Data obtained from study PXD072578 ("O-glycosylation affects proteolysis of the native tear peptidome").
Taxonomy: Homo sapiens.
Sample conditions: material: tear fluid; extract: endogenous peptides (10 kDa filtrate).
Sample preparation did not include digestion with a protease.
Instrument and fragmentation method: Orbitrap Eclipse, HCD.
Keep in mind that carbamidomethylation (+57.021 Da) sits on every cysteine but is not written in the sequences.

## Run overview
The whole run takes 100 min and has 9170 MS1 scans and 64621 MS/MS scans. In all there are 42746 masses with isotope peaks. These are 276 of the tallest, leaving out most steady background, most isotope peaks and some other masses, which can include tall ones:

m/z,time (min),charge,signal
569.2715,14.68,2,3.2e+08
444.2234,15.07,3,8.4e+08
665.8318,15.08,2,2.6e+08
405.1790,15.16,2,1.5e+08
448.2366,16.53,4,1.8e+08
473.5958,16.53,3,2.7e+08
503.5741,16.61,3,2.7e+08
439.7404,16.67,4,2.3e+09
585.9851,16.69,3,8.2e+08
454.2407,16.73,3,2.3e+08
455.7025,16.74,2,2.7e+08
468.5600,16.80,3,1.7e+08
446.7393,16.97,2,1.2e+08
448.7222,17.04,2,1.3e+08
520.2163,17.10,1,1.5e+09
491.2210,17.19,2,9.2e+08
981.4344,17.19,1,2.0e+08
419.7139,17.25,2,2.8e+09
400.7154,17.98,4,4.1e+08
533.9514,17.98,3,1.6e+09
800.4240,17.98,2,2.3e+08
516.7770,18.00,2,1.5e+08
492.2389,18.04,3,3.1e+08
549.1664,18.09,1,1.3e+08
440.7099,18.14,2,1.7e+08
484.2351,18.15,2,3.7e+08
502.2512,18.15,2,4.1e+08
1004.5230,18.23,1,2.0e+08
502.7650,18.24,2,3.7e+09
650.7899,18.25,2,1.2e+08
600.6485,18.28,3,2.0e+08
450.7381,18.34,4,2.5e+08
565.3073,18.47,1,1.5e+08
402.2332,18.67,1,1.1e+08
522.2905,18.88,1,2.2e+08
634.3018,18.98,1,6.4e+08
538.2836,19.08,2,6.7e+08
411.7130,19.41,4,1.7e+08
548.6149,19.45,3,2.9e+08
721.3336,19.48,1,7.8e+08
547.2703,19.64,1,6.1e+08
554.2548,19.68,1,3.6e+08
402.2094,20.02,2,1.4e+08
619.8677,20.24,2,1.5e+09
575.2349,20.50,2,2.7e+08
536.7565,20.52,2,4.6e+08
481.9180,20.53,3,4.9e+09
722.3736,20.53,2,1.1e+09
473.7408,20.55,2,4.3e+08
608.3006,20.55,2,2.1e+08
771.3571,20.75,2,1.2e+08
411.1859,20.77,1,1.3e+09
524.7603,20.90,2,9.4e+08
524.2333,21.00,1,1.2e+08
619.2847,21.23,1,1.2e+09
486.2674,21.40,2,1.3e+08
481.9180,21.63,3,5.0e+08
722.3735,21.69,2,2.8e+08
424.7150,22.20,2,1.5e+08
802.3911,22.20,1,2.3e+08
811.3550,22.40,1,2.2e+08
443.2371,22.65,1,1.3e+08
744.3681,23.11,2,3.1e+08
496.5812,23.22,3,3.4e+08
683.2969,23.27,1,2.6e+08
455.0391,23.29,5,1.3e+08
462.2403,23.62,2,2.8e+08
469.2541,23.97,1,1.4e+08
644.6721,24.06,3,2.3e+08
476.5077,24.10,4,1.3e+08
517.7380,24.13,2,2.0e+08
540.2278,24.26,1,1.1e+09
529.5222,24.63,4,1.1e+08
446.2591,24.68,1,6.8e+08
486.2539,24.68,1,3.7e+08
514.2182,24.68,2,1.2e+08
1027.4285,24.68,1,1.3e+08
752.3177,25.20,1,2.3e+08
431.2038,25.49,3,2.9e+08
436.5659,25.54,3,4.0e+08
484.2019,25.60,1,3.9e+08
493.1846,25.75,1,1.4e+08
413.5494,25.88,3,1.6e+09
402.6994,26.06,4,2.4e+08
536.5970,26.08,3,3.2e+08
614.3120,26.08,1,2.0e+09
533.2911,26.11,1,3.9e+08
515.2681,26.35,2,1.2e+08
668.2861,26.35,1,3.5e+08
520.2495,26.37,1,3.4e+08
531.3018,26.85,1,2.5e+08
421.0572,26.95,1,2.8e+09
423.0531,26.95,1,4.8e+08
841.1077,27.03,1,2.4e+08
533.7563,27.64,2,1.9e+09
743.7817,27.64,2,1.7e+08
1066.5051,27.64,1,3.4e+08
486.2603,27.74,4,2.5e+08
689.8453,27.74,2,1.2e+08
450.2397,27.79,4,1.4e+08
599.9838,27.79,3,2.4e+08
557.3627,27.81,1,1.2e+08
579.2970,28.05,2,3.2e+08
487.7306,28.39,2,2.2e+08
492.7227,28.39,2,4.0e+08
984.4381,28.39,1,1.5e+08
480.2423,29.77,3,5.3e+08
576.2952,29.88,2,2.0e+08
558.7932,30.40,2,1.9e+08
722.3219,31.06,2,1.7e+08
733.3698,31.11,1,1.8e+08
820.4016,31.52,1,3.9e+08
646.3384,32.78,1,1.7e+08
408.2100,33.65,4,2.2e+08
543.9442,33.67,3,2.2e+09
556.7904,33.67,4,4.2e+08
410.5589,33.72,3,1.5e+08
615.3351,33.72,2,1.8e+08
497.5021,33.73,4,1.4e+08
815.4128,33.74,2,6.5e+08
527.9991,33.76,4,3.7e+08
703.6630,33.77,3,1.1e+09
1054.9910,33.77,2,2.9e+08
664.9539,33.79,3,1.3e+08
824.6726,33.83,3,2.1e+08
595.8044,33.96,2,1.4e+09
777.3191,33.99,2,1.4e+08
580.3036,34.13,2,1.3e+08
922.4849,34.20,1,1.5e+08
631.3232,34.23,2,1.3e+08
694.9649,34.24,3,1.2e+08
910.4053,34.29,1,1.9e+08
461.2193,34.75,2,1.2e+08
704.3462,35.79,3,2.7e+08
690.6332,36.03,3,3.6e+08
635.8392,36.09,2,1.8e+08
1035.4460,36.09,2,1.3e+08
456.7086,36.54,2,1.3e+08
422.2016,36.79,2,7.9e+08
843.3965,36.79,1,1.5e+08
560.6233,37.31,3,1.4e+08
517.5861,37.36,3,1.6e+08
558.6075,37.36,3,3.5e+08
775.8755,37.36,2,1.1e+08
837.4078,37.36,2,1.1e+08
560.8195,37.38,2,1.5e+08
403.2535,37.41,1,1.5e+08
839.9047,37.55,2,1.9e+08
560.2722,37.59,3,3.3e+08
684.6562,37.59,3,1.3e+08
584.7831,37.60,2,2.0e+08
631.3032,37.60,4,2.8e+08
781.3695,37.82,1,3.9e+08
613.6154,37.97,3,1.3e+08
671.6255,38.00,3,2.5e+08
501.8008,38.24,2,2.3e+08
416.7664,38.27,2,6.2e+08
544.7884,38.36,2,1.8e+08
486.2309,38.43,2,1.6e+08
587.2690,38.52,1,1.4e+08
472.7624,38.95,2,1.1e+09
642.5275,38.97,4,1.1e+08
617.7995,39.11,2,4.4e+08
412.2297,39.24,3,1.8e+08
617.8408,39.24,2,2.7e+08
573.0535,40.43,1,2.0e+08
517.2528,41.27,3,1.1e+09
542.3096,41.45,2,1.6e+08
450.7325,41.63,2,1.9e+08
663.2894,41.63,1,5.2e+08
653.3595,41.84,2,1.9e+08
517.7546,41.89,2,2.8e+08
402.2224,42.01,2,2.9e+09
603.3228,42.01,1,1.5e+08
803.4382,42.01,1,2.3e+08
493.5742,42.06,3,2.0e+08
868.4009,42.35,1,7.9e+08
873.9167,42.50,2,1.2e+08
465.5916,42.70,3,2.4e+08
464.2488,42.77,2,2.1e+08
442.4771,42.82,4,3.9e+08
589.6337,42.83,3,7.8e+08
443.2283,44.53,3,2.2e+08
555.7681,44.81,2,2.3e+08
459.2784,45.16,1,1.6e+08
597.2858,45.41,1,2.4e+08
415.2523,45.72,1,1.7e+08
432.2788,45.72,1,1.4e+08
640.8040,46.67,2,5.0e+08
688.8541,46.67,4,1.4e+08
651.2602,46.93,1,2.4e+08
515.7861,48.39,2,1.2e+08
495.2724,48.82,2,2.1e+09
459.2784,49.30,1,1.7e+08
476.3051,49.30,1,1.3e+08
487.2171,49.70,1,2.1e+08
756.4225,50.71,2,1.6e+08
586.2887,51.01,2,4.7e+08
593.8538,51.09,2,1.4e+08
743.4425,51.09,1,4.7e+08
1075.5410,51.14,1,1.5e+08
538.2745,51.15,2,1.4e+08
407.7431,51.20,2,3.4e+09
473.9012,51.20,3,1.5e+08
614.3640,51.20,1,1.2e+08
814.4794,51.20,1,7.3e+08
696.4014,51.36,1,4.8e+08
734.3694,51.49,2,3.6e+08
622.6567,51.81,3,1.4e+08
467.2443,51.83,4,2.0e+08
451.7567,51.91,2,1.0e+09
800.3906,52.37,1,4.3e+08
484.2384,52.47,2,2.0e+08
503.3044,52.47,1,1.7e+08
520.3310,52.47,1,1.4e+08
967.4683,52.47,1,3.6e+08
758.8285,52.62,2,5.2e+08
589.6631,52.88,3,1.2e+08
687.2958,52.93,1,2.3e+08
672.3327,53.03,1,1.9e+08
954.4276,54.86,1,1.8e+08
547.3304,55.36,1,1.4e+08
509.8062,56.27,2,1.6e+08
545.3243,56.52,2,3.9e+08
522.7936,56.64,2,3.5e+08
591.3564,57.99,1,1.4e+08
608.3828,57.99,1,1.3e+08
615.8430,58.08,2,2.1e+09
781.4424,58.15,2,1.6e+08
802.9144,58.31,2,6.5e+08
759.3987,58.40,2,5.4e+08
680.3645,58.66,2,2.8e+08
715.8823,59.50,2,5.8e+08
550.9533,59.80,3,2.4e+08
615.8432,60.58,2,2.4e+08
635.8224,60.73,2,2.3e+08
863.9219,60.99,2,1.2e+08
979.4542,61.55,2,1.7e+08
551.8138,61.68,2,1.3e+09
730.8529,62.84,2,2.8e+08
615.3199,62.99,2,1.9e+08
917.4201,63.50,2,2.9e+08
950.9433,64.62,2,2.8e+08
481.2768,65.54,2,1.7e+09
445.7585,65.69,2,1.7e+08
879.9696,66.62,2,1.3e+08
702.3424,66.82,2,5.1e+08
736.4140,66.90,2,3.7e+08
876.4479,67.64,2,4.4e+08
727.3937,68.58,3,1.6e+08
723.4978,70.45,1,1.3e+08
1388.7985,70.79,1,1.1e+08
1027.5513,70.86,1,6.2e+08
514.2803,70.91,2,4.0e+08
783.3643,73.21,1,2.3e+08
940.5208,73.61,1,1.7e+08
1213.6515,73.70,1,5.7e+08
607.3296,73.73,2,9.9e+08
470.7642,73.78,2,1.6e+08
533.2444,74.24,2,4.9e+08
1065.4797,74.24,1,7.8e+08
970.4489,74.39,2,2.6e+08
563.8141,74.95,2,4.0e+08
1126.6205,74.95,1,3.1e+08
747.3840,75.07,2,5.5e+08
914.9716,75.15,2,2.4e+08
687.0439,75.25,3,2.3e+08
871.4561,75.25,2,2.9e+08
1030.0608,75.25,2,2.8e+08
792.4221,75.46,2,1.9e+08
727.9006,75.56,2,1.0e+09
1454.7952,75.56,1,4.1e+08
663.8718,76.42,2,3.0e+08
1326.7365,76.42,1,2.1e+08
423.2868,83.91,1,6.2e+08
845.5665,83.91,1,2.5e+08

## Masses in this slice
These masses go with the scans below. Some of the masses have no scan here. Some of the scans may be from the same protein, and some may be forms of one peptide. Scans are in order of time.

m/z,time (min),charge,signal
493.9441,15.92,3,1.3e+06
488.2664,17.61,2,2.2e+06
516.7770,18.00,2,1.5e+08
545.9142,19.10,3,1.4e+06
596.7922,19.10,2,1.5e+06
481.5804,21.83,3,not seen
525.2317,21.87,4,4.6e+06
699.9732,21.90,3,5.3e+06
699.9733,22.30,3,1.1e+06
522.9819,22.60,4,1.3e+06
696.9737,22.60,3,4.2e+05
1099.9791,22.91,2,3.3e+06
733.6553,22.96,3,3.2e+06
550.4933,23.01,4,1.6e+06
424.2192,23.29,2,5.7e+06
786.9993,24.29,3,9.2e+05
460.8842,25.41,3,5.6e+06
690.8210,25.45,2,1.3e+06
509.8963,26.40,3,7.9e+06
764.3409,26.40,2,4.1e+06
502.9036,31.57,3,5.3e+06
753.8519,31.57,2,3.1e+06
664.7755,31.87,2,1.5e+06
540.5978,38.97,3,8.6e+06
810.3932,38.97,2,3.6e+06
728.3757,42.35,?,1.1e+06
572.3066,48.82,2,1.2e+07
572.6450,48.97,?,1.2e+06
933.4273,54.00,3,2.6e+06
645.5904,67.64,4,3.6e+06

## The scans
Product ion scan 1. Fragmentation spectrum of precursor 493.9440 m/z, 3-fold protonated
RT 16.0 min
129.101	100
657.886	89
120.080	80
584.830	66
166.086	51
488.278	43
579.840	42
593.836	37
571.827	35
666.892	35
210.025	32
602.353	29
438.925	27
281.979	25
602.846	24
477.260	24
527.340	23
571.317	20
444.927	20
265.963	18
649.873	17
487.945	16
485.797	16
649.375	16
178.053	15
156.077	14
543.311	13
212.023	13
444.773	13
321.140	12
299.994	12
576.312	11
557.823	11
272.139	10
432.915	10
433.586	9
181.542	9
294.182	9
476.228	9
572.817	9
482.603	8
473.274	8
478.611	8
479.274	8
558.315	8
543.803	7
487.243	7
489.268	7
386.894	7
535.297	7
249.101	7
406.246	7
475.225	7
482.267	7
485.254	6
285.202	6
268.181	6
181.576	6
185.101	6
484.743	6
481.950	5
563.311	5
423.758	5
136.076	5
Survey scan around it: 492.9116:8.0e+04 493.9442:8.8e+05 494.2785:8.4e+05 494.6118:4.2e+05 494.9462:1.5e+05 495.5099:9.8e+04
Identified fragments:
| m/z | ion |
|---|---|
| 166.086 | y1 +F |
| 294.182 | y2 +K |
| 477.260 | y8^2 |
| 285.202 | b2 +KR |
| 527.340 | b4 +LE |
| 543.311 | b9^2 |
| 593.836 | b10^2 +T |
| 657.886 | b11^2 +K |
| 268.181 | b2-NH3 |
| 584.830 | b10-H2O^2 |
| 649.375 | b11-NH3^2 |
| 487.945 | precursor-H2O^3 |
| 488.278 | precursor-NH3^3 |
| 120.080 | immonium F |
| 649.873 | b11-NH3^2 iso1 |
Match: KRLEKRGCGTKF
Estimated probability: 90%
From: Phospholipase A2, membrane associated (PLA2G2A, P14555)

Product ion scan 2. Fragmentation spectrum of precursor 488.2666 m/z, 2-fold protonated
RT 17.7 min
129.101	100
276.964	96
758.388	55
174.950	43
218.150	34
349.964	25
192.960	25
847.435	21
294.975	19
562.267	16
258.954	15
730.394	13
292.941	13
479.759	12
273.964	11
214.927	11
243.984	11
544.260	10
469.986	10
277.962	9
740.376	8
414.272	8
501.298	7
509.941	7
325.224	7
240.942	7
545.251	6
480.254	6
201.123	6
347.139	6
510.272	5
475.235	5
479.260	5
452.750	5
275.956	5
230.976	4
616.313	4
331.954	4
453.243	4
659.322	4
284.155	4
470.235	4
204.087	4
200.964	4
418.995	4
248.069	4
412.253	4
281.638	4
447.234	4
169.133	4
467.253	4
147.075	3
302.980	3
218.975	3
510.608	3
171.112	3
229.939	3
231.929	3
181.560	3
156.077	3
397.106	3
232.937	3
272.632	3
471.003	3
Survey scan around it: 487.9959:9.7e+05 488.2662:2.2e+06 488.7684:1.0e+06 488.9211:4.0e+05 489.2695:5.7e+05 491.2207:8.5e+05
Identified fragments:
| m/z | ion |
|---|---|
| 218.150 | y2 +KA |
| 414.272 | y4 +PV |
| 501.298 | y5 +S |
| 847.435 | y8 +SCV |
| 475.235 | b4 |
| 562.267 | b5 +S |
| 281.638 | b5^2 |
| 659.322 | b6 +P |
| 758.388 | b7 +V |
| 201.123 | y2-NH3 |
| 544.260 | b5-H2O |
| 272.632 | b5-H2O^2 |
| 740.376 | b7-H2O |
| 730.394 | a7 |
| 479.260 | precursor-H2O^2 |
| 479.759 | precursor-NH3^2 |
| 325.224 | int PVK |
| 347.139 | int SCV |
| 412.253 | int SPVK |
Match: KSCVSPVKA
Estimated probability: 99%
From: Antileukoproteinase (SLPI, P03973)

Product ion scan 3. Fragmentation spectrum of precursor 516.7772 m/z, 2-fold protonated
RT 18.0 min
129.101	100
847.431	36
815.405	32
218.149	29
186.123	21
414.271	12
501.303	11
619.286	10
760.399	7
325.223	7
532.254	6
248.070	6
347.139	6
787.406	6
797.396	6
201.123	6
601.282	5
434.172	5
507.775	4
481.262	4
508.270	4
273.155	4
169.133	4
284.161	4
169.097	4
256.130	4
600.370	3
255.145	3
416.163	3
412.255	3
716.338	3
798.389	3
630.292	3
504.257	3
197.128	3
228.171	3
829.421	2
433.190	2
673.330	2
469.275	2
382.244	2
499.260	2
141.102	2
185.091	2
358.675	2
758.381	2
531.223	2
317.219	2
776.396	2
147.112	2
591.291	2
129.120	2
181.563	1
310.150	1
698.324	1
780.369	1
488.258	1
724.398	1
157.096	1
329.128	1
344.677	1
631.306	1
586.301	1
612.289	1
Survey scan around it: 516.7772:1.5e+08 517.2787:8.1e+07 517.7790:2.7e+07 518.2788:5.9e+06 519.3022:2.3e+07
Compared with scan 2, this peptide measures about 57.02 Da heavier. Shared peaks include that scan's y2, y4, y5 and y8. Shifted by that mass, divided by the ion's charge: scan 2's b4 to 532.254 (b5 here), b5 to 619.286 (b6 here), b5^2 to 310.150 (b6^2 here), b6 to 716.338 (b7 here), b7 to 815.405 (b8 here).
Identified fragments:
| m/z | ion |
|---|---|
| 218.149 | y2 +KA |
| 317.219 | y3 +V |
| 414.271 | y4 +P |
| 501.303 | y5 +S |
| 600.370 | y6 +V |
| 760.399 | y7 +C |
| 847.431 | y8 +S |
| 186.123 | b2 +GK |
| 273.155 | b3 +S |
| 433.190 | b4 +C |
| 532.254 | b5 +V |
| 619.286 | b6 +S |
| 310.150 | b6^2 |
| 716.338 | b7 +P |
| 358.675 | b7^2 |
| 815.405 | b8 +V |
| 201.123 | y2-NH3 |
| 829.421 | y8-H2O |
| 169.097 | b2-NH3 |
| 255.145 | b3-H2O |
| 256.130 | b3-NH3 |
| 416.163 | b4-NH3 |
| 601.282 | b6-H2O |
| 698.324 | b7-H2O |
| 797.396 | b8-H2O |
| 798.389 | b8-NH3 |
| 504.257 | a5 |
| 591.291 | a6 |
| 787.406 | a8 |
| 507.775 | precursor-H2O^2 |
| 508.270 | precursor-NH3^2 |
| 157.096 | int SP-CO |
| 169.133 | int PV-CO |
| 185.091 | int SP |
| 197.128 | int PV |
| 228.171 | int VK |
| 248.070 | int SC |
| 284.161 | int VSP |
| 325.223 | int PVK |
| 329.128 | int SCV-H2O |
| 347.139 | int SCV |
| 412.255 | int SPVK |
| 434.172 | int SCVS |
Match: GKSCVSPVKA
Estimated probability: 99%
From: Antileukoproteinase (SLPI, P03973)

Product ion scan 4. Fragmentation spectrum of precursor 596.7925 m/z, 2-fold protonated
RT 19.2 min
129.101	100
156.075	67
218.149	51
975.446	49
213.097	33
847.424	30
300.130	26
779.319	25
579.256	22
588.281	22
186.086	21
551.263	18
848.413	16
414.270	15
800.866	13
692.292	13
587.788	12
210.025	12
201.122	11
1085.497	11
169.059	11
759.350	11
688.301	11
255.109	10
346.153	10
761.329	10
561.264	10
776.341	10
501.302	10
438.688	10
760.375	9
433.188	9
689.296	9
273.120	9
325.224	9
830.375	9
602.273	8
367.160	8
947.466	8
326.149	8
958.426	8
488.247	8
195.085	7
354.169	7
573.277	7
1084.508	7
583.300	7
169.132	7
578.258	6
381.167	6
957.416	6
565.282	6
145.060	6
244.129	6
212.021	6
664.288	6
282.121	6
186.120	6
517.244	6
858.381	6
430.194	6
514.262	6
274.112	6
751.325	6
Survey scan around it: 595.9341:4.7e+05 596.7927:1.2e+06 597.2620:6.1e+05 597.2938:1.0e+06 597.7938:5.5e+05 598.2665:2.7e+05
Relative to scan 3, the neutral mass is about 160.03 Da heavier. Shared peaks include scan 3's y2, y4, y5 and y8. Shifted by that mass, divided by the ion's charge: scan 3's b2 to 346.153 (b3 here), b3 to 433.188 (b4 here), b5 to 692.292 (b6 here), b6 to 779.319 (b7 here), b7^2 to 438.688 (b8^2 here).
Identified fragments:
| m/z | ion |
|---|---|
| 218.149 | y2 +KA |
| 414.270 | y4 +PV |
| 501.302 | y5 +S |
| 847.424 | y8 +SCV |
| 346.153 | b3 +CGK |
| 433.188 | b4 +S |
| 692.292 | b6 +CV |
| 779.319 | b7 +S |
| 438.688 | b8^2 +P |
| 975.446 | b9 +V |
| 201.122 | y2-NH3 |
| 957.416 | b9-H2O |
| 958.426 | b9-NH3 |
| 664.288 | a6 |
| 751.325 | a7 |
| 587.788 | precursor-H2O^2 |
| 588.281 | precursor-NH3^2 |
| 325.224 | int PVK |
Match: CGKSCVSPVKA
Estimated probability: 99%
From: Antileukoproteinase (SLPI, P03973)

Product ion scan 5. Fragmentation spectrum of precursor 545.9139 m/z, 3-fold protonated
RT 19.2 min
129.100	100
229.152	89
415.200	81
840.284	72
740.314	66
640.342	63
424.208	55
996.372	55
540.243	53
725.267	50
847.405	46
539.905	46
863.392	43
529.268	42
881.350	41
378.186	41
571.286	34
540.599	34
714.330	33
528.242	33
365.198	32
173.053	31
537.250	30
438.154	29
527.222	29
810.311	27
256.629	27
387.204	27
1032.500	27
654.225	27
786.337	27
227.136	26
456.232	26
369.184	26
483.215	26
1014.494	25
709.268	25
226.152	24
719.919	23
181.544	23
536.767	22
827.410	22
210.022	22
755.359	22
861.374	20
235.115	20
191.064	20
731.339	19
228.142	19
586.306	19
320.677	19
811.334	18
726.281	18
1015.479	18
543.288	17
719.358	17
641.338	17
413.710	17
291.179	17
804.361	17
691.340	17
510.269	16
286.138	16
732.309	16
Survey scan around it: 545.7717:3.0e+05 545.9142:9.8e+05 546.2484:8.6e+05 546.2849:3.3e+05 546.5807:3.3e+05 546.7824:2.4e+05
Identified fragments:
| m/z | ion |
|---|---|
| 709.268 | y5 |
| 810.311 | y6 +T |
| 881.350 | y7 +A |
| 996.372 | y8 +D |
| 415.200 | b5 |
| 256.629 | b6^2 +P |
| 640.342 | b7 +K |
| 320.677 | b7^2 |
| 755.359 | b8 +D |
| 378.186 | b8^2 |
| 413.710 | b9^2 +A |
| 369.184 | b8-H2O^2 |
| 387.204 | a5 |
| 539.905 | precursor-H2O^3 |
| 540.243 | precursor-NH3^3 |
Match: GGRGSPKDATDRCCV
Estimated probability: 99%
From: Phospholipase A2, membrane associated (PLA2G2A, P14555)

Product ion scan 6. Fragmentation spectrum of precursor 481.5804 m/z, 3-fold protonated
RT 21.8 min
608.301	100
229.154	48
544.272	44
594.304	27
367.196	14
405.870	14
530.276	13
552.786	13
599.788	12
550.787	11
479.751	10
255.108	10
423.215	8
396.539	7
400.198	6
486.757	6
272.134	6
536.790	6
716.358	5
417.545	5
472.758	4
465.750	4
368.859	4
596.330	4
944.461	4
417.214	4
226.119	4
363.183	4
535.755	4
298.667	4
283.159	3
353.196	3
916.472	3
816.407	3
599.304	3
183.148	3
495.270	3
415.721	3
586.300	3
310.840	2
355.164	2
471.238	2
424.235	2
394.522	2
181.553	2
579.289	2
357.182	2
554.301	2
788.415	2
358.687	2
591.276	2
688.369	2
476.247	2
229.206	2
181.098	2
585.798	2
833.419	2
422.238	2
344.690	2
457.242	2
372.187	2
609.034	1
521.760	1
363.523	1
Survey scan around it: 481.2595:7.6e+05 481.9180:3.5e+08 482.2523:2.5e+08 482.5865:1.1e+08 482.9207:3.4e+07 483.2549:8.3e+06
Identified fragments: -
Match: unidentified

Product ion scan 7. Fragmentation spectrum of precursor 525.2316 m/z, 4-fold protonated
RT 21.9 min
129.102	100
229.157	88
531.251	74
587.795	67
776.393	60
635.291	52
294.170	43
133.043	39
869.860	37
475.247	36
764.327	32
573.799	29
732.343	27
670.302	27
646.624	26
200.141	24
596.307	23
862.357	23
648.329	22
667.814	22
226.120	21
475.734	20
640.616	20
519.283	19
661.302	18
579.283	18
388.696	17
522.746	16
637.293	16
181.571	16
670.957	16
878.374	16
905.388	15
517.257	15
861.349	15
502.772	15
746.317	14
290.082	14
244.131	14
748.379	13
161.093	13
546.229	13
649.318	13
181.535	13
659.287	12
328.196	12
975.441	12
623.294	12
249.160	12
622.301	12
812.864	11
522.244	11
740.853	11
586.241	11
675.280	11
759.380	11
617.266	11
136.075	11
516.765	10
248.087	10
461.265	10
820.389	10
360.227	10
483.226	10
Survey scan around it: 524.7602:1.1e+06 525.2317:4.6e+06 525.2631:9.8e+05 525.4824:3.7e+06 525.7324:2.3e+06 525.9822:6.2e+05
Identified fragments:
| m/z | ion |
|---|---|
| 161.093 | y2 +AA |
| 360.227 | y4 +KA |
| 475.247 | y5 +D |
| 635.291 | y6 +C |
| 764.327 | y7 +E |
| 200.141 | b2 +AK |
| 328.196 | b3 +Q |
| 531.251 | b9^2 |
| 587.795 | b10^2 +L |
| 667.814 | b11^2 +C |
| 732.343 | b12^2 +E |
| 869.860 | b14^2 +CD |
| 646.624 | b16^3 +KA |
| 670.302 | b17^3 +A |
| 617.266 | y6-H2O |
| 746.317 | y7-H2O |
| 522.244 | b9-H2O^2 |
| 579.283 | b10-NH3^2 |
| 659.287 | b11-NH3^2 |
| 861.349 | b14-NH3^2 |
| 133.043 | immonium C(cam) |
Match: AKQDSCRSQLCECDKAAA
Estimated probability: 99%
From: Phospholipase A2, membrane associated (PLA2G2A, P14555)

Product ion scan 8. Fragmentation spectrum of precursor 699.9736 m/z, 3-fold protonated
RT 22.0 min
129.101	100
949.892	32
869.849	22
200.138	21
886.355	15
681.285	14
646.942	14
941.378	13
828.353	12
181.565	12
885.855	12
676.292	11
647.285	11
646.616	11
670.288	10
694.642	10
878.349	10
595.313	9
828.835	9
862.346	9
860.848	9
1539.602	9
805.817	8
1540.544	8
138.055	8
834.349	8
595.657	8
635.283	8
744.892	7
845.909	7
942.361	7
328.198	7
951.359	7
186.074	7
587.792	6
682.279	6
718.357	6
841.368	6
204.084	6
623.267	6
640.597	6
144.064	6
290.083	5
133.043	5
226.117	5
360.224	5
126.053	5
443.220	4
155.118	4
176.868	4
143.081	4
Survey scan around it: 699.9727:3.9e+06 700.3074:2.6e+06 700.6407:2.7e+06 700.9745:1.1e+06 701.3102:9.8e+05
Same neutral mass as scan 7, in a different charge state and at about the same time. The peaks in common include scan 7's b2, b3, b10^2, b14^2, y4 and y6.
Identified fragments:
| m/z | ion |
|---|---|
| 360.224 | y4 |
| 635.283 | y6 +CD |
| 828.353 | y14^2 |
| 885.855 | y15^2 +D |
| 949.892 | y16^2 +Q |
| 676.292 | y17^3 +K |
| 200.138 | b2 +AK |
| 328.198 | b3 +Q |
| 443.220 | b4 +D |
| 587.792 | b10^2 |
| 869.849 | b14^2 |
| 143.081 | y2-H2O |
| 941.378 | y16-NH3^2 |
| 860.848 | b14-H2O^2 |
| 133.043 | immonium C(cam) |
| 886.355 | y15^2 iso1 |
Match: AKQDSCRSQLCECDKAAA
Estimated probability: 90%
From: Phospholipase A2, membrane associated (PLA2G2A, P14555)

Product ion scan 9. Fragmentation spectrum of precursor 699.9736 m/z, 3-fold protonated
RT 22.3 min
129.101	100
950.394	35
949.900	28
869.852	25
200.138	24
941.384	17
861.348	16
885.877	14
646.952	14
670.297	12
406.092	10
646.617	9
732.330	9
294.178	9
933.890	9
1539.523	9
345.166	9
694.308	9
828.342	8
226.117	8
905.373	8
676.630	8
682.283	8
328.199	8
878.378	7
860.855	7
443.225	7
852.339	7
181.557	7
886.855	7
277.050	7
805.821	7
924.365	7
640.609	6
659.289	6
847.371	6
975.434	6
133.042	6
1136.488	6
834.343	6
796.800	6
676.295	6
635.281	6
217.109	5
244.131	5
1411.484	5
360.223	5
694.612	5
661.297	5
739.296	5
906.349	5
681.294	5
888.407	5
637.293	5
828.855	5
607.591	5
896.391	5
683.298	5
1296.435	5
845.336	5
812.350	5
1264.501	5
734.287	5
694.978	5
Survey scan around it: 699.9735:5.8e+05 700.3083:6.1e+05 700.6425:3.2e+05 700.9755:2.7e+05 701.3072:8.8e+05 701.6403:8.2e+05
The same precursor as scan 8 and at about the same time. Shared peaks include that scan's b3, b4, b14^2, y4, y6, y14^2, y16^2 and y17^3.
Identified fragments:
| m/z | ion |
|---|---|
| 360.223 | y4 |
| 635.281 | y6 +CD |
| 924.365 | y8 +CE |
| 828.342 | y14^2 |
| 885.877 | y15^2 +D |
| 949.900 | y16^2 +Q |
| 676.295 | y17^3 +K |
| 200.138 | b2 +AK |
| 328.199 | b3 +Q |
| 443.225 | b4 +D |
| 732.330 | b12^2 |
| 812.350 | b13^2 +C |
| 869.852 | b14^2 +D |
| 933.890 | b15^2 +K |
| 906.349 | y8-H2O |
| 941.384 | y16-NH3^2 |
| 659.289 | b11-NH3^2 |
| 860.855 | b14-H2O^2 |
| 861.348 | b14-NH3^2 |
| 694.308 | precursor-NH3^3 |
| 133.042 | immonium C(cam) |
| 676.630 | y17^3 iso1 |
| 950.394 | y16^2 iso1 |
Match: AKQDSCRSQLCECDKAAA
Estimated probability: 90%
From: Phospholipase A2, membrane associated (PLA2G2A, P14555)

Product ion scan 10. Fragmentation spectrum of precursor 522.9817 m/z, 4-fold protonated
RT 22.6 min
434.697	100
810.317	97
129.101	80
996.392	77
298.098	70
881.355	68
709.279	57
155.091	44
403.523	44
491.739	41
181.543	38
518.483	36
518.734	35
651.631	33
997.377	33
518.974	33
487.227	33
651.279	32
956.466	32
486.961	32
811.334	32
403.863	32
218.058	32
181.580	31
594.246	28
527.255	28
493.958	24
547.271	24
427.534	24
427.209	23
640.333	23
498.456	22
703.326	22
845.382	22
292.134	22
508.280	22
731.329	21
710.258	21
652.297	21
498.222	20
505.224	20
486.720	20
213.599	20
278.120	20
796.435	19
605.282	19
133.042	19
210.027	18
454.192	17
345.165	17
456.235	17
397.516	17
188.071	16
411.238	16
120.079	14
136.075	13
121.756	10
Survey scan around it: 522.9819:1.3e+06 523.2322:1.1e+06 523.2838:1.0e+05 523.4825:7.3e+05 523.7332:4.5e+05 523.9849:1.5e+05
Compared with scan 5, the neutral mass is about 453.18 Da heavier. The peaks in common include scan 5's y5, y6, y7 and y8. Moved by the same mass, divided by the ion's charge: that scan's b7^2 to 547.271 (b11^2 here).
Identified fragments:
| m/z | ion |
|---|---|
| 278.120 | y2 +CV |
| 594.246 | y4 +RC |
| 709.279 | y5 +D |
| 810.317 | y6 +T |
| 881.355 | y7 +A |
| 996.392 | y8 +D |
| 651.279 | y18^3 |
| 298.098 | b2 +HC |
| 454.192 | b4 +GV |
| 434.697 | b9^2 |
| 547.271 | b11^2 +PK |
| 403.523 | b12^3 +D |
| 427.209 | b13^3 +A |
| 518.483 | precursor-H2O^4 |
| 518.734 | precursor-NH3^4 |
| 218.058 | int CG |
| 133.042 | immonium C(cam) |
Match: HCGVGGRGSPKDATDRCCV
Estimated probability: 99%
From: Phospholipase A2, membrane associated (PLA2G2A, P14555)

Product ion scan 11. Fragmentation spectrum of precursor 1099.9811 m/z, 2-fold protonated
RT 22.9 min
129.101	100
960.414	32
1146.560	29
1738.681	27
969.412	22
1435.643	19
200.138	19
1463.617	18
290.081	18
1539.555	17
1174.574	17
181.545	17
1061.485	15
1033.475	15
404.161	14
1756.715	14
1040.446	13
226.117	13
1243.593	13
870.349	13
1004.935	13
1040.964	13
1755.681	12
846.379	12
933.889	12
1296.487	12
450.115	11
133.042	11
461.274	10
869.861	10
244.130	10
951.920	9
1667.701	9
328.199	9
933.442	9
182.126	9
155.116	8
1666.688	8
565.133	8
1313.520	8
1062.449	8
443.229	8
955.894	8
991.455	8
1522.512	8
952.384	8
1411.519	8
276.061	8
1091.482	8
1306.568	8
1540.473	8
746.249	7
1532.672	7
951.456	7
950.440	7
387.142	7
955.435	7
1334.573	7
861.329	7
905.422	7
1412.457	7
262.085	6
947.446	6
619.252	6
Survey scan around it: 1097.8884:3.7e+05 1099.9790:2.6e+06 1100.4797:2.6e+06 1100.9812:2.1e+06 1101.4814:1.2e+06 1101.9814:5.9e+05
Compared with scan 8, the neutral mass is about 101.05 Da heavier. Recurring here: that scan's b2, b3, b4 and b14^2. Moved by the same mass: scan 8's y4 to 461.274 (y5 here).
Identified fragments:
| m/z | ion |
|---|---|
| 461.274 | y5 |
| 1756.715 | y15 |
| 200.138 | b2 +AK |
| 328.199 | b3 +Q |
| 443.229 | b4 +D |
| 846.379 | b7 +SCR |
| 1061.485 | b9 +SQ |
| 1174.574 | b10 +L |
| 1334.573 | b11 +C |
| 1463.617 | b12 +E |
| 1738.681 | b14 +CD |
| 869.861 | b14^2 |
| 933.889 | b15^2 +K |
| 969.412 | b16^2 +A |
| 1004.935 | b17^2 +A |
| 1040.446 | b18^2 +A |
| 244.130 | y3-H2O |
| 870.349 | y15-NH3^2 |
| 182.126 | b2-H2O |
| 861.329 | b14-NH3^2 |
| 960.414 | b16-H2O^2 |
| 1033.475 | a9 |
| 1146.560 | a10 |
| 1435.643 | a12 |
| 1091.482 | precursor-NH3^2 |
| 404.161 | int CDK |
| 565.133 | int CECD |
| 133.042 | immonium C(cam) |
Match: AKQDSCRSQLCECDKAAAT
Estimated probability: 98%
From: Phospholipase A2, membrane associated (PLA2G2A, P14555)

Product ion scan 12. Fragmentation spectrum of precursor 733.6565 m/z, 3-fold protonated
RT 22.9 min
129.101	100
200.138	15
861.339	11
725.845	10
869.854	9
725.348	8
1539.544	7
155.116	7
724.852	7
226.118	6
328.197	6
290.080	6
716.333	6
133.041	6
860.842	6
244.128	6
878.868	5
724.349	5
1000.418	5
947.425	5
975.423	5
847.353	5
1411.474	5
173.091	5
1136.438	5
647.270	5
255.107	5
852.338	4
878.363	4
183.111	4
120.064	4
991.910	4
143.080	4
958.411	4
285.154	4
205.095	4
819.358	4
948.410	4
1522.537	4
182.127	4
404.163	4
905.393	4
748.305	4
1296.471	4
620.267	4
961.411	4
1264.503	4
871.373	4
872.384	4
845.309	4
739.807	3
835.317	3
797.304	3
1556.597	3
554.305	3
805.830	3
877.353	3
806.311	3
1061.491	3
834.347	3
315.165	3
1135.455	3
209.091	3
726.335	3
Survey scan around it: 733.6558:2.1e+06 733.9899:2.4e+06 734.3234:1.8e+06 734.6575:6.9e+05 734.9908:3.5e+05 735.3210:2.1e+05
Same neutral mass as scan 11, in a different charge state and at about the same time. Shared peaks include that scan's b2, b3, b9 and b14^2.
Identified fragments:
| m/z | ion |
|---|---|
| 120.064 | y1 +T |
| 878.868 | y15^2 |
| 1000.418 | y17^2 +QD |
| 200.138 | b2 +AK |
| 328.197 | b3 +Q |
| 1061.491 | b9 |
| 869.854 | b14^2 |
| 173.091 | y2-H2O |
| 244.128 | y3-H2O |
| 315.165 | y4-H2O |
| 847.353 | y8-H2O |
| 991.910 | y17-NH3^2 |
| 182.127 | b2-H2O |
| 183.111 | b2-NH3 |
| 860.842 | b14-H2O^2 |
| 861.339 | b14-NH3^2 |
| 133.041 | immonium C(cam) |
Match: AKQDSCRSQLCECDKAAAT
Estimated probability: 90%
From: Phospholipase A2, membrane associated (PLA2G2A, P14555)

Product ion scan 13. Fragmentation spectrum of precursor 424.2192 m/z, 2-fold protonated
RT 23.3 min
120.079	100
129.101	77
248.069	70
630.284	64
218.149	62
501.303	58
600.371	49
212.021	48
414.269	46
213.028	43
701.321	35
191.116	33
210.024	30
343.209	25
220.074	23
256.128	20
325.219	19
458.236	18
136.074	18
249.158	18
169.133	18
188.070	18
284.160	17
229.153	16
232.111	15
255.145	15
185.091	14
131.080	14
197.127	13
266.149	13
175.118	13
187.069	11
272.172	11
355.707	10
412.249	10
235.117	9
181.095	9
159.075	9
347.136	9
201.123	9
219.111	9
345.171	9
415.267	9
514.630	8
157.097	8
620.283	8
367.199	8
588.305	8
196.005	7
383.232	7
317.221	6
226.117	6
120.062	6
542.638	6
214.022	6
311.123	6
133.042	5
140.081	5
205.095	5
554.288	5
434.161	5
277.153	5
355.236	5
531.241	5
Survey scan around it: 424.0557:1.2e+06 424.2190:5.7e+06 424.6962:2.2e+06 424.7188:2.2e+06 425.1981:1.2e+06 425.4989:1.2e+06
Against scan 2, this peptide measures about 128.09 Da lighter. The peaks in common include that scan's y2, y4 and y5. Moved by the same mass: scan 2's b4 to 347.136 (b3 here), b7 to 630.284 (b6 here).
Identified fragments:
| m/z | ion |
|---|---|
| 218.149 | y2 +KA |
| 317.221 | y3 +V |
| 414.269 | y4 +P |
| 501.303 | y5 +S |
| 600.371 | y6 +V |
| 248.069 | b2 +SC |
| 347.136 | b3 +V |
| 630.284 | b6 +SPV |
| 201.123 | y2-NH3 |
| 220.074 | a2 |
| 266.149 | int VSP-H2O |
| 284.160 | int VSP |
| 133.042 | immonium C(cam) |
Match: SCVSPVKA
Estimated probability: 95%
From: Antileukoproteinase (SLPI, P03973)

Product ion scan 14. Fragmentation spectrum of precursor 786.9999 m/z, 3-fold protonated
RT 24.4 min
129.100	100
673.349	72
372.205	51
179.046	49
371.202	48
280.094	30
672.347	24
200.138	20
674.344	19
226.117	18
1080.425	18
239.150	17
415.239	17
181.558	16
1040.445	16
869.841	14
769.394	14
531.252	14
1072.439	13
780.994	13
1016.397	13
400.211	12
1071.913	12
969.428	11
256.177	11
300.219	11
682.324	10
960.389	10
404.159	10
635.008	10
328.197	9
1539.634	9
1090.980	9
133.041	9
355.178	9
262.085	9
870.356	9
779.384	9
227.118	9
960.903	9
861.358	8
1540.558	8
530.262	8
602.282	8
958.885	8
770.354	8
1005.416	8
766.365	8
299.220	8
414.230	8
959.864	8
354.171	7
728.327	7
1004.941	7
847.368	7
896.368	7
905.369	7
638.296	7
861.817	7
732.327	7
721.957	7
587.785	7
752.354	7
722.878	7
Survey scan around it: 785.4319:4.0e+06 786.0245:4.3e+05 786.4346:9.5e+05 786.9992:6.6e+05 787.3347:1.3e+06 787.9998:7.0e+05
Relative to scan 12, the neutral mass is about 160.03 Da heavier. Shared peaks include that scan's b2, b3 and b14^2. Moved by the same mass, divided by the ion's charge: scan 12's y1 to 280.094 (y2 here), y15^2 to 958.885 (y16^2 here), y17^2 to 1080.425 (y18^2 here).
Identified fragments:
| m/z | ion |
|---|---|
| 179.046 | y1 +C |
| 280.094 | y2 +T |
| 896.368 | y8 |
| 958.885 | y16^2 |
| 1016.397 | y17^2 +D |
| 1080.425 | y18^2 +Q |
| 200.138 | b2 +AK |
| 328.197 | b3 +Q |
| 530.262 | b5 +DS |
| 531.252 | b9^2 |
| 587.785 | b10^2 +L |
| 732.327 | b12^2 +CE |
| 869.841 | b14^2 +CD |
| 969.428 | b16^2 +KA |
| 1004.941 | b17^2 +A |
| 1040.445 | b18^2 +A |
| 1090.980 | b19^2 +T |
| 262.085 | y2-H2O |
| 404.159 | y4-H2O |
| 1071.913 | y18-NH3^2 |
| 960.903 | b16-NH3^2 |
| 780.994 | precursor-H2O^3 |
| 133.041 | immonium C(cam) |
Match: AKQDSCRSQLCECDKAAATC
Estimated probability: 99%
From: Phospholipase A2, membrane associated (PLA2G2A, P14555)

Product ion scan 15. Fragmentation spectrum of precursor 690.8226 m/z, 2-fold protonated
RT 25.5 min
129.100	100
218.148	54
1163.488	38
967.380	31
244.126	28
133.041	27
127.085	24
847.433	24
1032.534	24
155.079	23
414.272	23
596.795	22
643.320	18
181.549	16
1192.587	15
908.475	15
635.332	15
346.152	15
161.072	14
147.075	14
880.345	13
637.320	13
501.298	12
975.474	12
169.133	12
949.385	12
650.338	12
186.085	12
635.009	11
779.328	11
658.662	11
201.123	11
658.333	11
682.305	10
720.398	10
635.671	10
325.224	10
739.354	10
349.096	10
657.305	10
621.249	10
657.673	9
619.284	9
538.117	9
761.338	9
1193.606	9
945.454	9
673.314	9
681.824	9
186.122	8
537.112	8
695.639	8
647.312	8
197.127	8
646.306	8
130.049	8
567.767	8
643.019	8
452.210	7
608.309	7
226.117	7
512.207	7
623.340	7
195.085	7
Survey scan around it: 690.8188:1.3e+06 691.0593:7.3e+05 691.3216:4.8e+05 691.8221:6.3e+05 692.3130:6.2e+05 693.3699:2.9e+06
Against scan 4, this peptide measures about 188.06 Da heavier. Shared peaks include that scan's y2, y4, y5 and y8. Moved by the same mass: that scan's b4 to 621.249 (b6 here), b6 to 880.345 (b8 here), b7 to 967.380 (b9 here), b9 to 1163.488 (b11 here).
Identified fragments:
| m/z | ion |
|---|---|
| 218.148 | y2 +KA |
| 414.272 | y4 +PV |
| 501.298 | y5 +S |
| 847.433 | y8 +SCV |
| 1032.534 | y10 +GK |
| 1192.587 | y11 +C |
| 596.795 | y11^2 |
| 349.096 | b3 +GMC |
| 621.249 | b6 +GKS |
| 880.345 | b8 +CV |
| 967.380 | b9 +S |
| 1163.488 | b11 +PV |
| 646.306 | b12^2 +K |
| 201.123 | y2-NH3 |
| 949.385 | b9-H2O |
| 161.072 | a2 |
| 681.824 | precursor-H2O^2 |
| 682.305 | precursor-NH3^2 |
| 325.224 | int PVK |
| 346.152 | int CGK |
| 133.041 | immonium C(cam) |
Match: GMCGKSCVSPVKA
Estimated probability: 99%
From: Antileukoproteinase (SLPI, P03973)

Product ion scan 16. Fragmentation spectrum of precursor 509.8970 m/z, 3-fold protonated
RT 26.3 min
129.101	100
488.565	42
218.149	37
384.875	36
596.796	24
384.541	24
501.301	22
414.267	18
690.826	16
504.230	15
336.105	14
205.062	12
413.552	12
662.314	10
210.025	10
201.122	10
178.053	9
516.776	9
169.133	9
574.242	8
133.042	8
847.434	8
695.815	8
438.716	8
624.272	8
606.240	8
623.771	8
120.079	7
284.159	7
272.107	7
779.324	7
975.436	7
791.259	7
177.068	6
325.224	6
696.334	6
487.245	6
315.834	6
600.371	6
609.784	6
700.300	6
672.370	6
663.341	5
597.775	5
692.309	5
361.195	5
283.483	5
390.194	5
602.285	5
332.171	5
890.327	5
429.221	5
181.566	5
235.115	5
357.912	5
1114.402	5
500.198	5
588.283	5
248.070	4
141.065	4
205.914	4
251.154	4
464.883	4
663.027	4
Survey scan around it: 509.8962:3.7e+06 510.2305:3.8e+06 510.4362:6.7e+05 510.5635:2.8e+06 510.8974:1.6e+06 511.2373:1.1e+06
Relative to scan 15, the neutral mass is about 147.04 Da heavier. Shared peaks include scan 15's y2, y4, y5, y8 and y11^2. Shifted by that mass: that scan's b9 to 1114.402 (b10 here).
Identified fragments:
| m/z | ion |
|---|---|
| 218.149 | y2 +KA |
| 414.267 | y4 +PV |
| 501.301 | y5 +S |
| 251.154 | y5^2 |
| 600.371 | y6 +V |
| 847.434 | y8 +SC |
| 516.776 | y10^2 +GK |
| 596.796 | y11^2 +C |
| 662.314 | y12^2 +M |
| 690.826 | y13^2 +G |
| 205.062 | b2 +M[Oxidation]G |
| 336.105 | b3 +M |
| 1114.402 | b10 |
| 606.240 | b11^2 +P |
| 201.122 | y2-NH3 |
| 588.283 | y11-NH3^2 |
| 141.065 | b2-CH4SO |
| 272.107 | b3-CH4SO |
| 177.068 | a2 |
| 488.565 | precursor-CH4SO^3 |
| 504.230 | precursor-NH3^3 |
| 284.159 | int VSP |
| 325.224 | int PVK |
| 133.042 | immonium C(cam) |
Match: M[Oxidation]GMCGKSCVSPVKA
Estimated probability: 99%
From: Antileukoproteinase (SLPI, P03973)

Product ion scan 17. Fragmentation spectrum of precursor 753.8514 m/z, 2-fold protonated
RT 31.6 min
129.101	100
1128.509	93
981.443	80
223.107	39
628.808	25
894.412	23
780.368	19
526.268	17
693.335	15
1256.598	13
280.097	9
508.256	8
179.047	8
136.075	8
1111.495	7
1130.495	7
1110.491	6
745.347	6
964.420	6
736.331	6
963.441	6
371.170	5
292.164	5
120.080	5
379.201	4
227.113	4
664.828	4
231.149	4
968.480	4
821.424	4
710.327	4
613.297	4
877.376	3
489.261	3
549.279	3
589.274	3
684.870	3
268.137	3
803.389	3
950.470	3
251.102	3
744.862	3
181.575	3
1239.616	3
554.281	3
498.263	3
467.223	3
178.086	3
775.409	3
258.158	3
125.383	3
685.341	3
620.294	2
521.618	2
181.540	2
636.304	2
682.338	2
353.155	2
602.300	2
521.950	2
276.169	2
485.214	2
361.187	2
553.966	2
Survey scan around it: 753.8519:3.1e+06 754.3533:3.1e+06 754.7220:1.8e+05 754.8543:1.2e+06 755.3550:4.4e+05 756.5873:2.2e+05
Identified fragments:
| m/z | ion |
|---|---|
| 179.047 | y1 +C |
| 280.097 | y2 +T |
| 549.279 | y4 +RI |
| 636.304 | y5 +S |
| 693.335 | y6 +G |
| 780.368 | y7 +S |
| 894.412 | y8 +N |
| 981.443 | y9 +S |
| 1128.509 | y10 +F |
| 1256.598 | y11 +K |
| 628.808 | y11^2 |
| 710.327 | y12^2 +Y |
| 251.102 | b2 +SY |
| 379.201 | b3 +K |
| 526.268 | b4 +F |
| 613.297 | b5 +S |
| 664.828 | b12^2 |
| 877.376 | y8-NH3 |
| 963.441 | y9-H2O |
| 964.420 | y9-NH3 |
| 1110.491 | y10-H2O |
| 1111.495 | y10-NH3 |
| 620.294 | y11-NH3^2 |
| 361.187 | b3-H2O |
| 508.256 | b4-H2O |
| 223.107 | a2 |
| 744.862 | precursor-H2O^2 |
| 745.347 | precursor-NH3^2 |
| 276.169 | int KF |
| 292.164 | int YK |
| 120.080 | immonium F |
| 136.075 | immonium Y |
Match: SYKFSNSGSRITC
Estimated probability: 99%
From: Phospholipase A2, membrane associated (PLA2G2A, P14555)

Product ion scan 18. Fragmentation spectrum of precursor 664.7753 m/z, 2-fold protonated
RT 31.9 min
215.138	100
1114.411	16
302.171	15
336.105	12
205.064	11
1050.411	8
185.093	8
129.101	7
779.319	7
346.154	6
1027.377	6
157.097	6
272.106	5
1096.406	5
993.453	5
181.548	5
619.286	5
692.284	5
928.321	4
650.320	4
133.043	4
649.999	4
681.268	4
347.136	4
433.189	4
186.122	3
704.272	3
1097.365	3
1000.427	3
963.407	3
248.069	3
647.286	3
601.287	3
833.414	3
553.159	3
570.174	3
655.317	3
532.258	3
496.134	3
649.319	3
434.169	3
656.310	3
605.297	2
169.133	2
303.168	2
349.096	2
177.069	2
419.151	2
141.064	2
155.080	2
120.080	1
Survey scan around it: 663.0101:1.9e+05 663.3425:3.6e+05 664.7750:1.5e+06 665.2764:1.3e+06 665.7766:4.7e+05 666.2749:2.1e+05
Compared with scan 16, this peptide measures about 199.13 Da lighter. The peaks in common include scan 16's b2, b3 and b10. Shifted by that mass: that scan's y4 to 215.138 (y2 here), y5 to 302.171 (y3 here).
Identified fragments:
| m/z | ion |
|---|---|
| 215.138 | y2 +PV |
| 302.171 | y3 +S |
| 833.414 | y8 |
| 993.453 | y9 +C |
| 205.064 | b2 +M[Oxidation]G |
| 336.105 | b3 +M |
| 496.134 | b4 +C |
| 553.159 | b5 +G |
| 928.321 | b8 +KSC |
| 1027.377 | b9 +V |
| 1114.411 | b10 +S |
| 141.064 | b2-CH4SO |
| 272.106 | b3-CH4SO |
| 1050.411 | b10-CH4SO |
| 1096.406 | b10-H2O |
| 177.069 | a2 |
| 157.097 | int SP-CO |
| 185.093 | int SP |
| 186.122 | int GK |
| 248.069 | int SC |
| 346.154 | int CGK |
| 347.136 | int SCV |
| 434.169 | int SCVS |
| 133.043 | immonium C(cam) |
Match: M[Oxidation]GMCGKSCVSPV
Estimated probability: 90%
Runners-up: MGM[Oxidation]CGKSCVSPV - 5%
From: Antileukoproteinase (SLPI, P03973)

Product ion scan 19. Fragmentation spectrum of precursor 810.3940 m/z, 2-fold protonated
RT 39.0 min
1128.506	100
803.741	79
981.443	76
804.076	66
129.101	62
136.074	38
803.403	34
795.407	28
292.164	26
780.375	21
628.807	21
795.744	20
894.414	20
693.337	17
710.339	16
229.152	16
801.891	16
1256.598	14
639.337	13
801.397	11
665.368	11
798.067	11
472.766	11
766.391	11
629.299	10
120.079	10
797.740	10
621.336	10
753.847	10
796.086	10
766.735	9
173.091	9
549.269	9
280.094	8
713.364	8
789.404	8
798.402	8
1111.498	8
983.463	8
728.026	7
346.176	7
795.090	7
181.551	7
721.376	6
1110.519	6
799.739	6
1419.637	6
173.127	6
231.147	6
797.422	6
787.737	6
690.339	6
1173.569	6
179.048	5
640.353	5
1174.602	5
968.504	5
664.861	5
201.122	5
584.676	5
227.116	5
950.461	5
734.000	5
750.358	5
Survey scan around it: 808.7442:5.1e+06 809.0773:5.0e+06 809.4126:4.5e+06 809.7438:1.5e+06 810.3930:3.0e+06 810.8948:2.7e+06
Relative to scan 17, the neutral mass is about 113.09 Da heavier. Recurring here: that scan's y6, y7, y8, y9, y10, y11, y11^2 and y12^2. Moved by the same mass, divided by the ion's charge: that scan's b12^2 to 721.376 (b13^2 here).
Identified fragments:
| m/z | ion |
|---|---|
| 179.048 | y1 +C |
| 280.094 | y2 +T |
| 693.337 | y6 |
| 780.375 | y7 +S |
| 894.414 | y8 +N |
| 981.443 | y9 +S |
| 1128.506 | y10 +F |
| 1256.598 | y11 +K |
| 628.807 | y11^2 |
| 710.339 | y12^2 +Y |
| 753.847 | y13^2 +S |
| 201.122 | b2 +LS |
| 721.376 | b13^2 |
| 1110.519 | y10-H2O |
| 1111.498 | y10-NH3 |
| 346.176 | b3-H2O |
| 621.336 | b5-H2O |
| 173.127 | a2 |
| 801.397 | precursor-H2O^2 |
| 801.891 | precursor-NH3^2 |
| 292.164 | int YK |
| 120.079 | immonium F |
| 136.074 | immonium Y |
Match: LSYKFSNSGSRITC
Estimated probability: 99%
From: Phospholipase A2, membrane associated (PLA2G2A, P14555)

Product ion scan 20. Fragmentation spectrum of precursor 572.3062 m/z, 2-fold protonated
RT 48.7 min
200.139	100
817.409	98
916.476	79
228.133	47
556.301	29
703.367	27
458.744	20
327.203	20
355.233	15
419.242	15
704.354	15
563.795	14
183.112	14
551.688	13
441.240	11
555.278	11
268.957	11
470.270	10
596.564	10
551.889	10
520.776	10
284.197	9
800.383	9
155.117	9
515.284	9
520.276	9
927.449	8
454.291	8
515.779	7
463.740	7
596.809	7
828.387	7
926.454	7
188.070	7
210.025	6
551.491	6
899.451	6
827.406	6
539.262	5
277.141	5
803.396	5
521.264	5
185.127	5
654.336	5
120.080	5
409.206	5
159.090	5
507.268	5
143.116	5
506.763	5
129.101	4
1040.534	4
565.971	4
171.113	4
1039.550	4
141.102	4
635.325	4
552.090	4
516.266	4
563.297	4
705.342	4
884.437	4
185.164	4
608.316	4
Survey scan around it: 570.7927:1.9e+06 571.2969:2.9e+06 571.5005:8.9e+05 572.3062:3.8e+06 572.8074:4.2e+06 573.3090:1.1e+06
Identified fragments:
| m/z | ion |
|---|---|
| 419.242 | y3 +RMI |
| 556.301 | y4 +H |
| 703.367 | y5 +F |
| 817.409 | y6 +N |
| 409.206 | y6^2 |
| 916.476 | y7 +V |
| 458.744 | y7^2 |
| 515.284 | y8^2 +L |
| 228.133 | b2 +NL |
| 327.203 | b3 +V |
| 441.240 | b4 +N |
| 506.763 | b8^2 |
| 800.383 | y6-NH3 |
| 899.451 | y7-NH3 |
| 200.139 | a2 |
| 563.297 | precursor-H2O^2 |
| 563.795 | precursor-NH3^2 |
| 555.278 | int NFHR |
| 120.080 | immonium F |
| 507.268 | b8^2 iso1 |
Match: NLVNFHRMI
Estimated probability: 99%
From: Phospholipase A2, membrane associated (PLA2G2A, P14555)

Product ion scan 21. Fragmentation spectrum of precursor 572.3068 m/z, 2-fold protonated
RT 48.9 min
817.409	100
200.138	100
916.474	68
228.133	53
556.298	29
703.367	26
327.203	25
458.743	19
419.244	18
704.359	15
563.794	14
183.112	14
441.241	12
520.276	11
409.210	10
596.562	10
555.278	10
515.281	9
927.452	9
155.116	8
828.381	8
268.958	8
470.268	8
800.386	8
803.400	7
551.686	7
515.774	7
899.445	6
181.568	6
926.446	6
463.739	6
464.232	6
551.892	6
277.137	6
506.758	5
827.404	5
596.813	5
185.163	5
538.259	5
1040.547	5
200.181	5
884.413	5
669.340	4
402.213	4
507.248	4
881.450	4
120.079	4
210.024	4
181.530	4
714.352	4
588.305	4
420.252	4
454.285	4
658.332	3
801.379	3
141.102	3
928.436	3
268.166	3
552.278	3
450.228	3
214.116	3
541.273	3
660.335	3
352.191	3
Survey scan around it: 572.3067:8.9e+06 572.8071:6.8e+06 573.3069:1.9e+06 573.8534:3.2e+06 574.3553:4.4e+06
The same precursor as scan 20 and at about the same time. The peaks in common include that scan's y3, y4, y5, y6, y6^2, y7, y7^2 and y8^2.
Identified fragments:
| m/z | ion |
|---|---|
| 419.244 | y3 +RMI |
| 556.298 | y4 +H |
| 703.367 | y5 +F |
| 352.191 | y5^2 |
| 817.409 | y6 +N |
| 409.210 | y6^2 |
| 916.474 | y7 +V |
| 458.743 | y7^2 |
| 515.281 | y8^2 +L |
| 228.133 | b2 +NL |
| 327.203 | b3 +V |
| 441.241 | b4 +N |
| 588.305 | b5 +F |
| 506.758 | b8^2 +HRM |
| 402.213 | y3-NH3 |
| 800.386 | y6-NH3 |
| 899.445 | y7-NH3 |
| 450.228 | y7-NH3^2 |
| 200.138 | a2 |
| 563.794 | precursor-NH3^2 |
| 214.116 | int VN |
| 555.278 | int NFHR |
| 120.079 | immonium F |
Match: NLVNFHRMI
Estimated probability: 99%
From: Phospholipase A2, membrane associated (PLA2G2A, P14555)

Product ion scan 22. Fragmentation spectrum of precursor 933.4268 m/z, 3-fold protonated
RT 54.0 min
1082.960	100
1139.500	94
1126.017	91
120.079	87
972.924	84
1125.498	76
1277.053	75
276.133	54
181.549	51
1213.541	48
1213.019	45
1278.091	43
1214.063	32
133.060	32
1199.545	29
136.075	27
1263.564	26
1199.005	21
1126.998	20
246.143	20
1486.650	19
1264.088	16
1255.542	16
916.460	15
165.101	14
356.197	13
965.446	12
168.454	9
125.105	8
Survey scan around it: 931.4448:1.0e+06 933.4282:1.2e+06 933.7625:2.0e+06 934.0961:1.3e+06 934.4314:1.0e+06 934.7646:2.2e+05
Identified fragments: -
Match: unidentified

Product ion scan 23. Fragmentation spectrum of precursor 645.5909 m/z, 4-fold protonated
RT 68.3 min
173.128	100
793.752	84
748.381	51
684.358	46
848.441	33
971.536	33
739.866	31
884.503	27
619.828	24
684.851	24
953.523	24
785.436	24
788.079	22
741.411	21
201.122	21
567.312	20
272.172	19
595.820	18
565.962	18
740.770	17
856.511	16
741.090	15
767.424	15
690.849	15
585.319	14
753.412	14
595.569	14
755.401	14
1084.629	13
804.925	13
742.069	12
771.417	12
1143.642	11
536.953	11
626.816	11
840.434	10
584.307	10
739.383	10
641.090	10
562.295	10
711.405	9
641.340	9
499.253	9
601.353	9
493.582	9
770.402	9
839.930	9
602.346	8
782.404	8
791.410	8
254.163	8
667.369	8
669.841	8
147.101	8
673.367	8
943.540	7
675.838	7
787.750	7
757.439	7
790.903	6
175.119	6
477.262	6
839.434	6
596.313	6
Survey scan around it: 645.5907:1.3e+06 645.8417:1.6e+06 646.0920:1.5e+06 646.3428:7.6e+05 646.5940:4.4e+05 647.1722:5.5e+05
Identified fragments: -
Match: no reliable match

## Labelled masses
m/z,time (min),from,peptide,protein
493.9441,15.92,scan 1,KRLEKRGCGTKF,PLA2G2A
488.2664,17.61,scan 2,KSCVSPVKA,SLPI
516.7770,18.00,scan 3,GKSCVSPVKA,SLPI
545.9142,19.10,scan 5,GGRGSPKDATDRCCV,PLA2G2A
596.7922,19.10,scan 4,CGKSCVSPVKA,SLPI
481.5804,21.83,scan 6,unlabelled,-
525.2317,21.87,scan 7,AKQDSCRSQLCECDKAAA,PLA2G2A
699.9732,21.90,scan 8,AKQDSCRSQLCECDKAAA,PLA2G2A
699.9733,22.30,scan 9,AKQDSCRSQLCECDKAAA,PLA2G2A
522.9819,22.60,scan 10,HCGVGGRGSPKDATDRCCV,PLA2G2A
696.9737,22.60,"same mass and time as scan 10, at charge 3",HCGVGGRGSPKDATDRCCV,PLA2G2A
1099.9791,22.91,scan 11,AKQDSCRSQLCECDKAAAT,PLA2G2A
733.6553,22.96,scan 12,AKQDSCRSQLCECDKAAAT,PLA2G2A
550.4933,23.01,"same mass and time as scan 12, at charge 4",AKQDSCRSQLCECDKAAAT,PLA2G2A
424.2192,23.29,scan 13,SCVSPVKA,SLPI
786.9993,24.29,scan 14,AKQDSCRSQLCECDKAAATC,PLA2G2A
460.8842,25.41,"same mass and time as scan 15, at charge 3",GMCGKSCVSPVKA,SLPI
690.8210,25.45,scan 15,GMCGKSCVSPVKA,SLPI
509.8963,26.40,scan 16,M[Oxidation]GMCGKSCVSPVKA,SLPI
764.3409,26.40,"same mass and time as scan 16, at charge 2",M[Oxidation]GMCGKSCVSPVKA,SLPI
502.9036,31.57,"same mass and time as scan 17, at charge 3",SYKFSNSGSRITC,PLA2G2A
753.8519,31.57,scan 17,SYKFSNSGSRITC,PLA2G2A
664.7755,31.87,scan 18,M[Oxidation]GMCGKSCVSPV (site uncertain),SLPI
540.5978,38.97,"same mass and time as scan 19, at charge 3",LSYKFSNSGSRITC,PLA2G2A
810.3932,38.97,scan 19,LSYKFSNSGSRITC,PLA2G2A
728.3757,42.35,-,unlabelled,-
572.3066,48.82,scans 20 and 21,NLVNFHRMI,PLA2G2A
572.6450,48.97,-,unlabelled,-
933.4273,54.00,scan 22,unlabelled,-
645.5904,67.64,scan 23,unlabelled,-

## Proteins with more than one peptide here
- Scans 1, 5, 7, 8, 9, 10, 11, 12, 14, 17, 19, 20 and 21: 9 peptides of Phospholipase A2, membrane associated (PLA2G2A, P14555). These scans cover residues 21-29, 47-65 and 72-117 of its 144 residues.
- Scans 2, 3, 4, 13, 15, 16 and 18: 7 peptides of Antileukoproteinase (SLPI, P03973). These scans cover residues 119-132 of its 132 residues.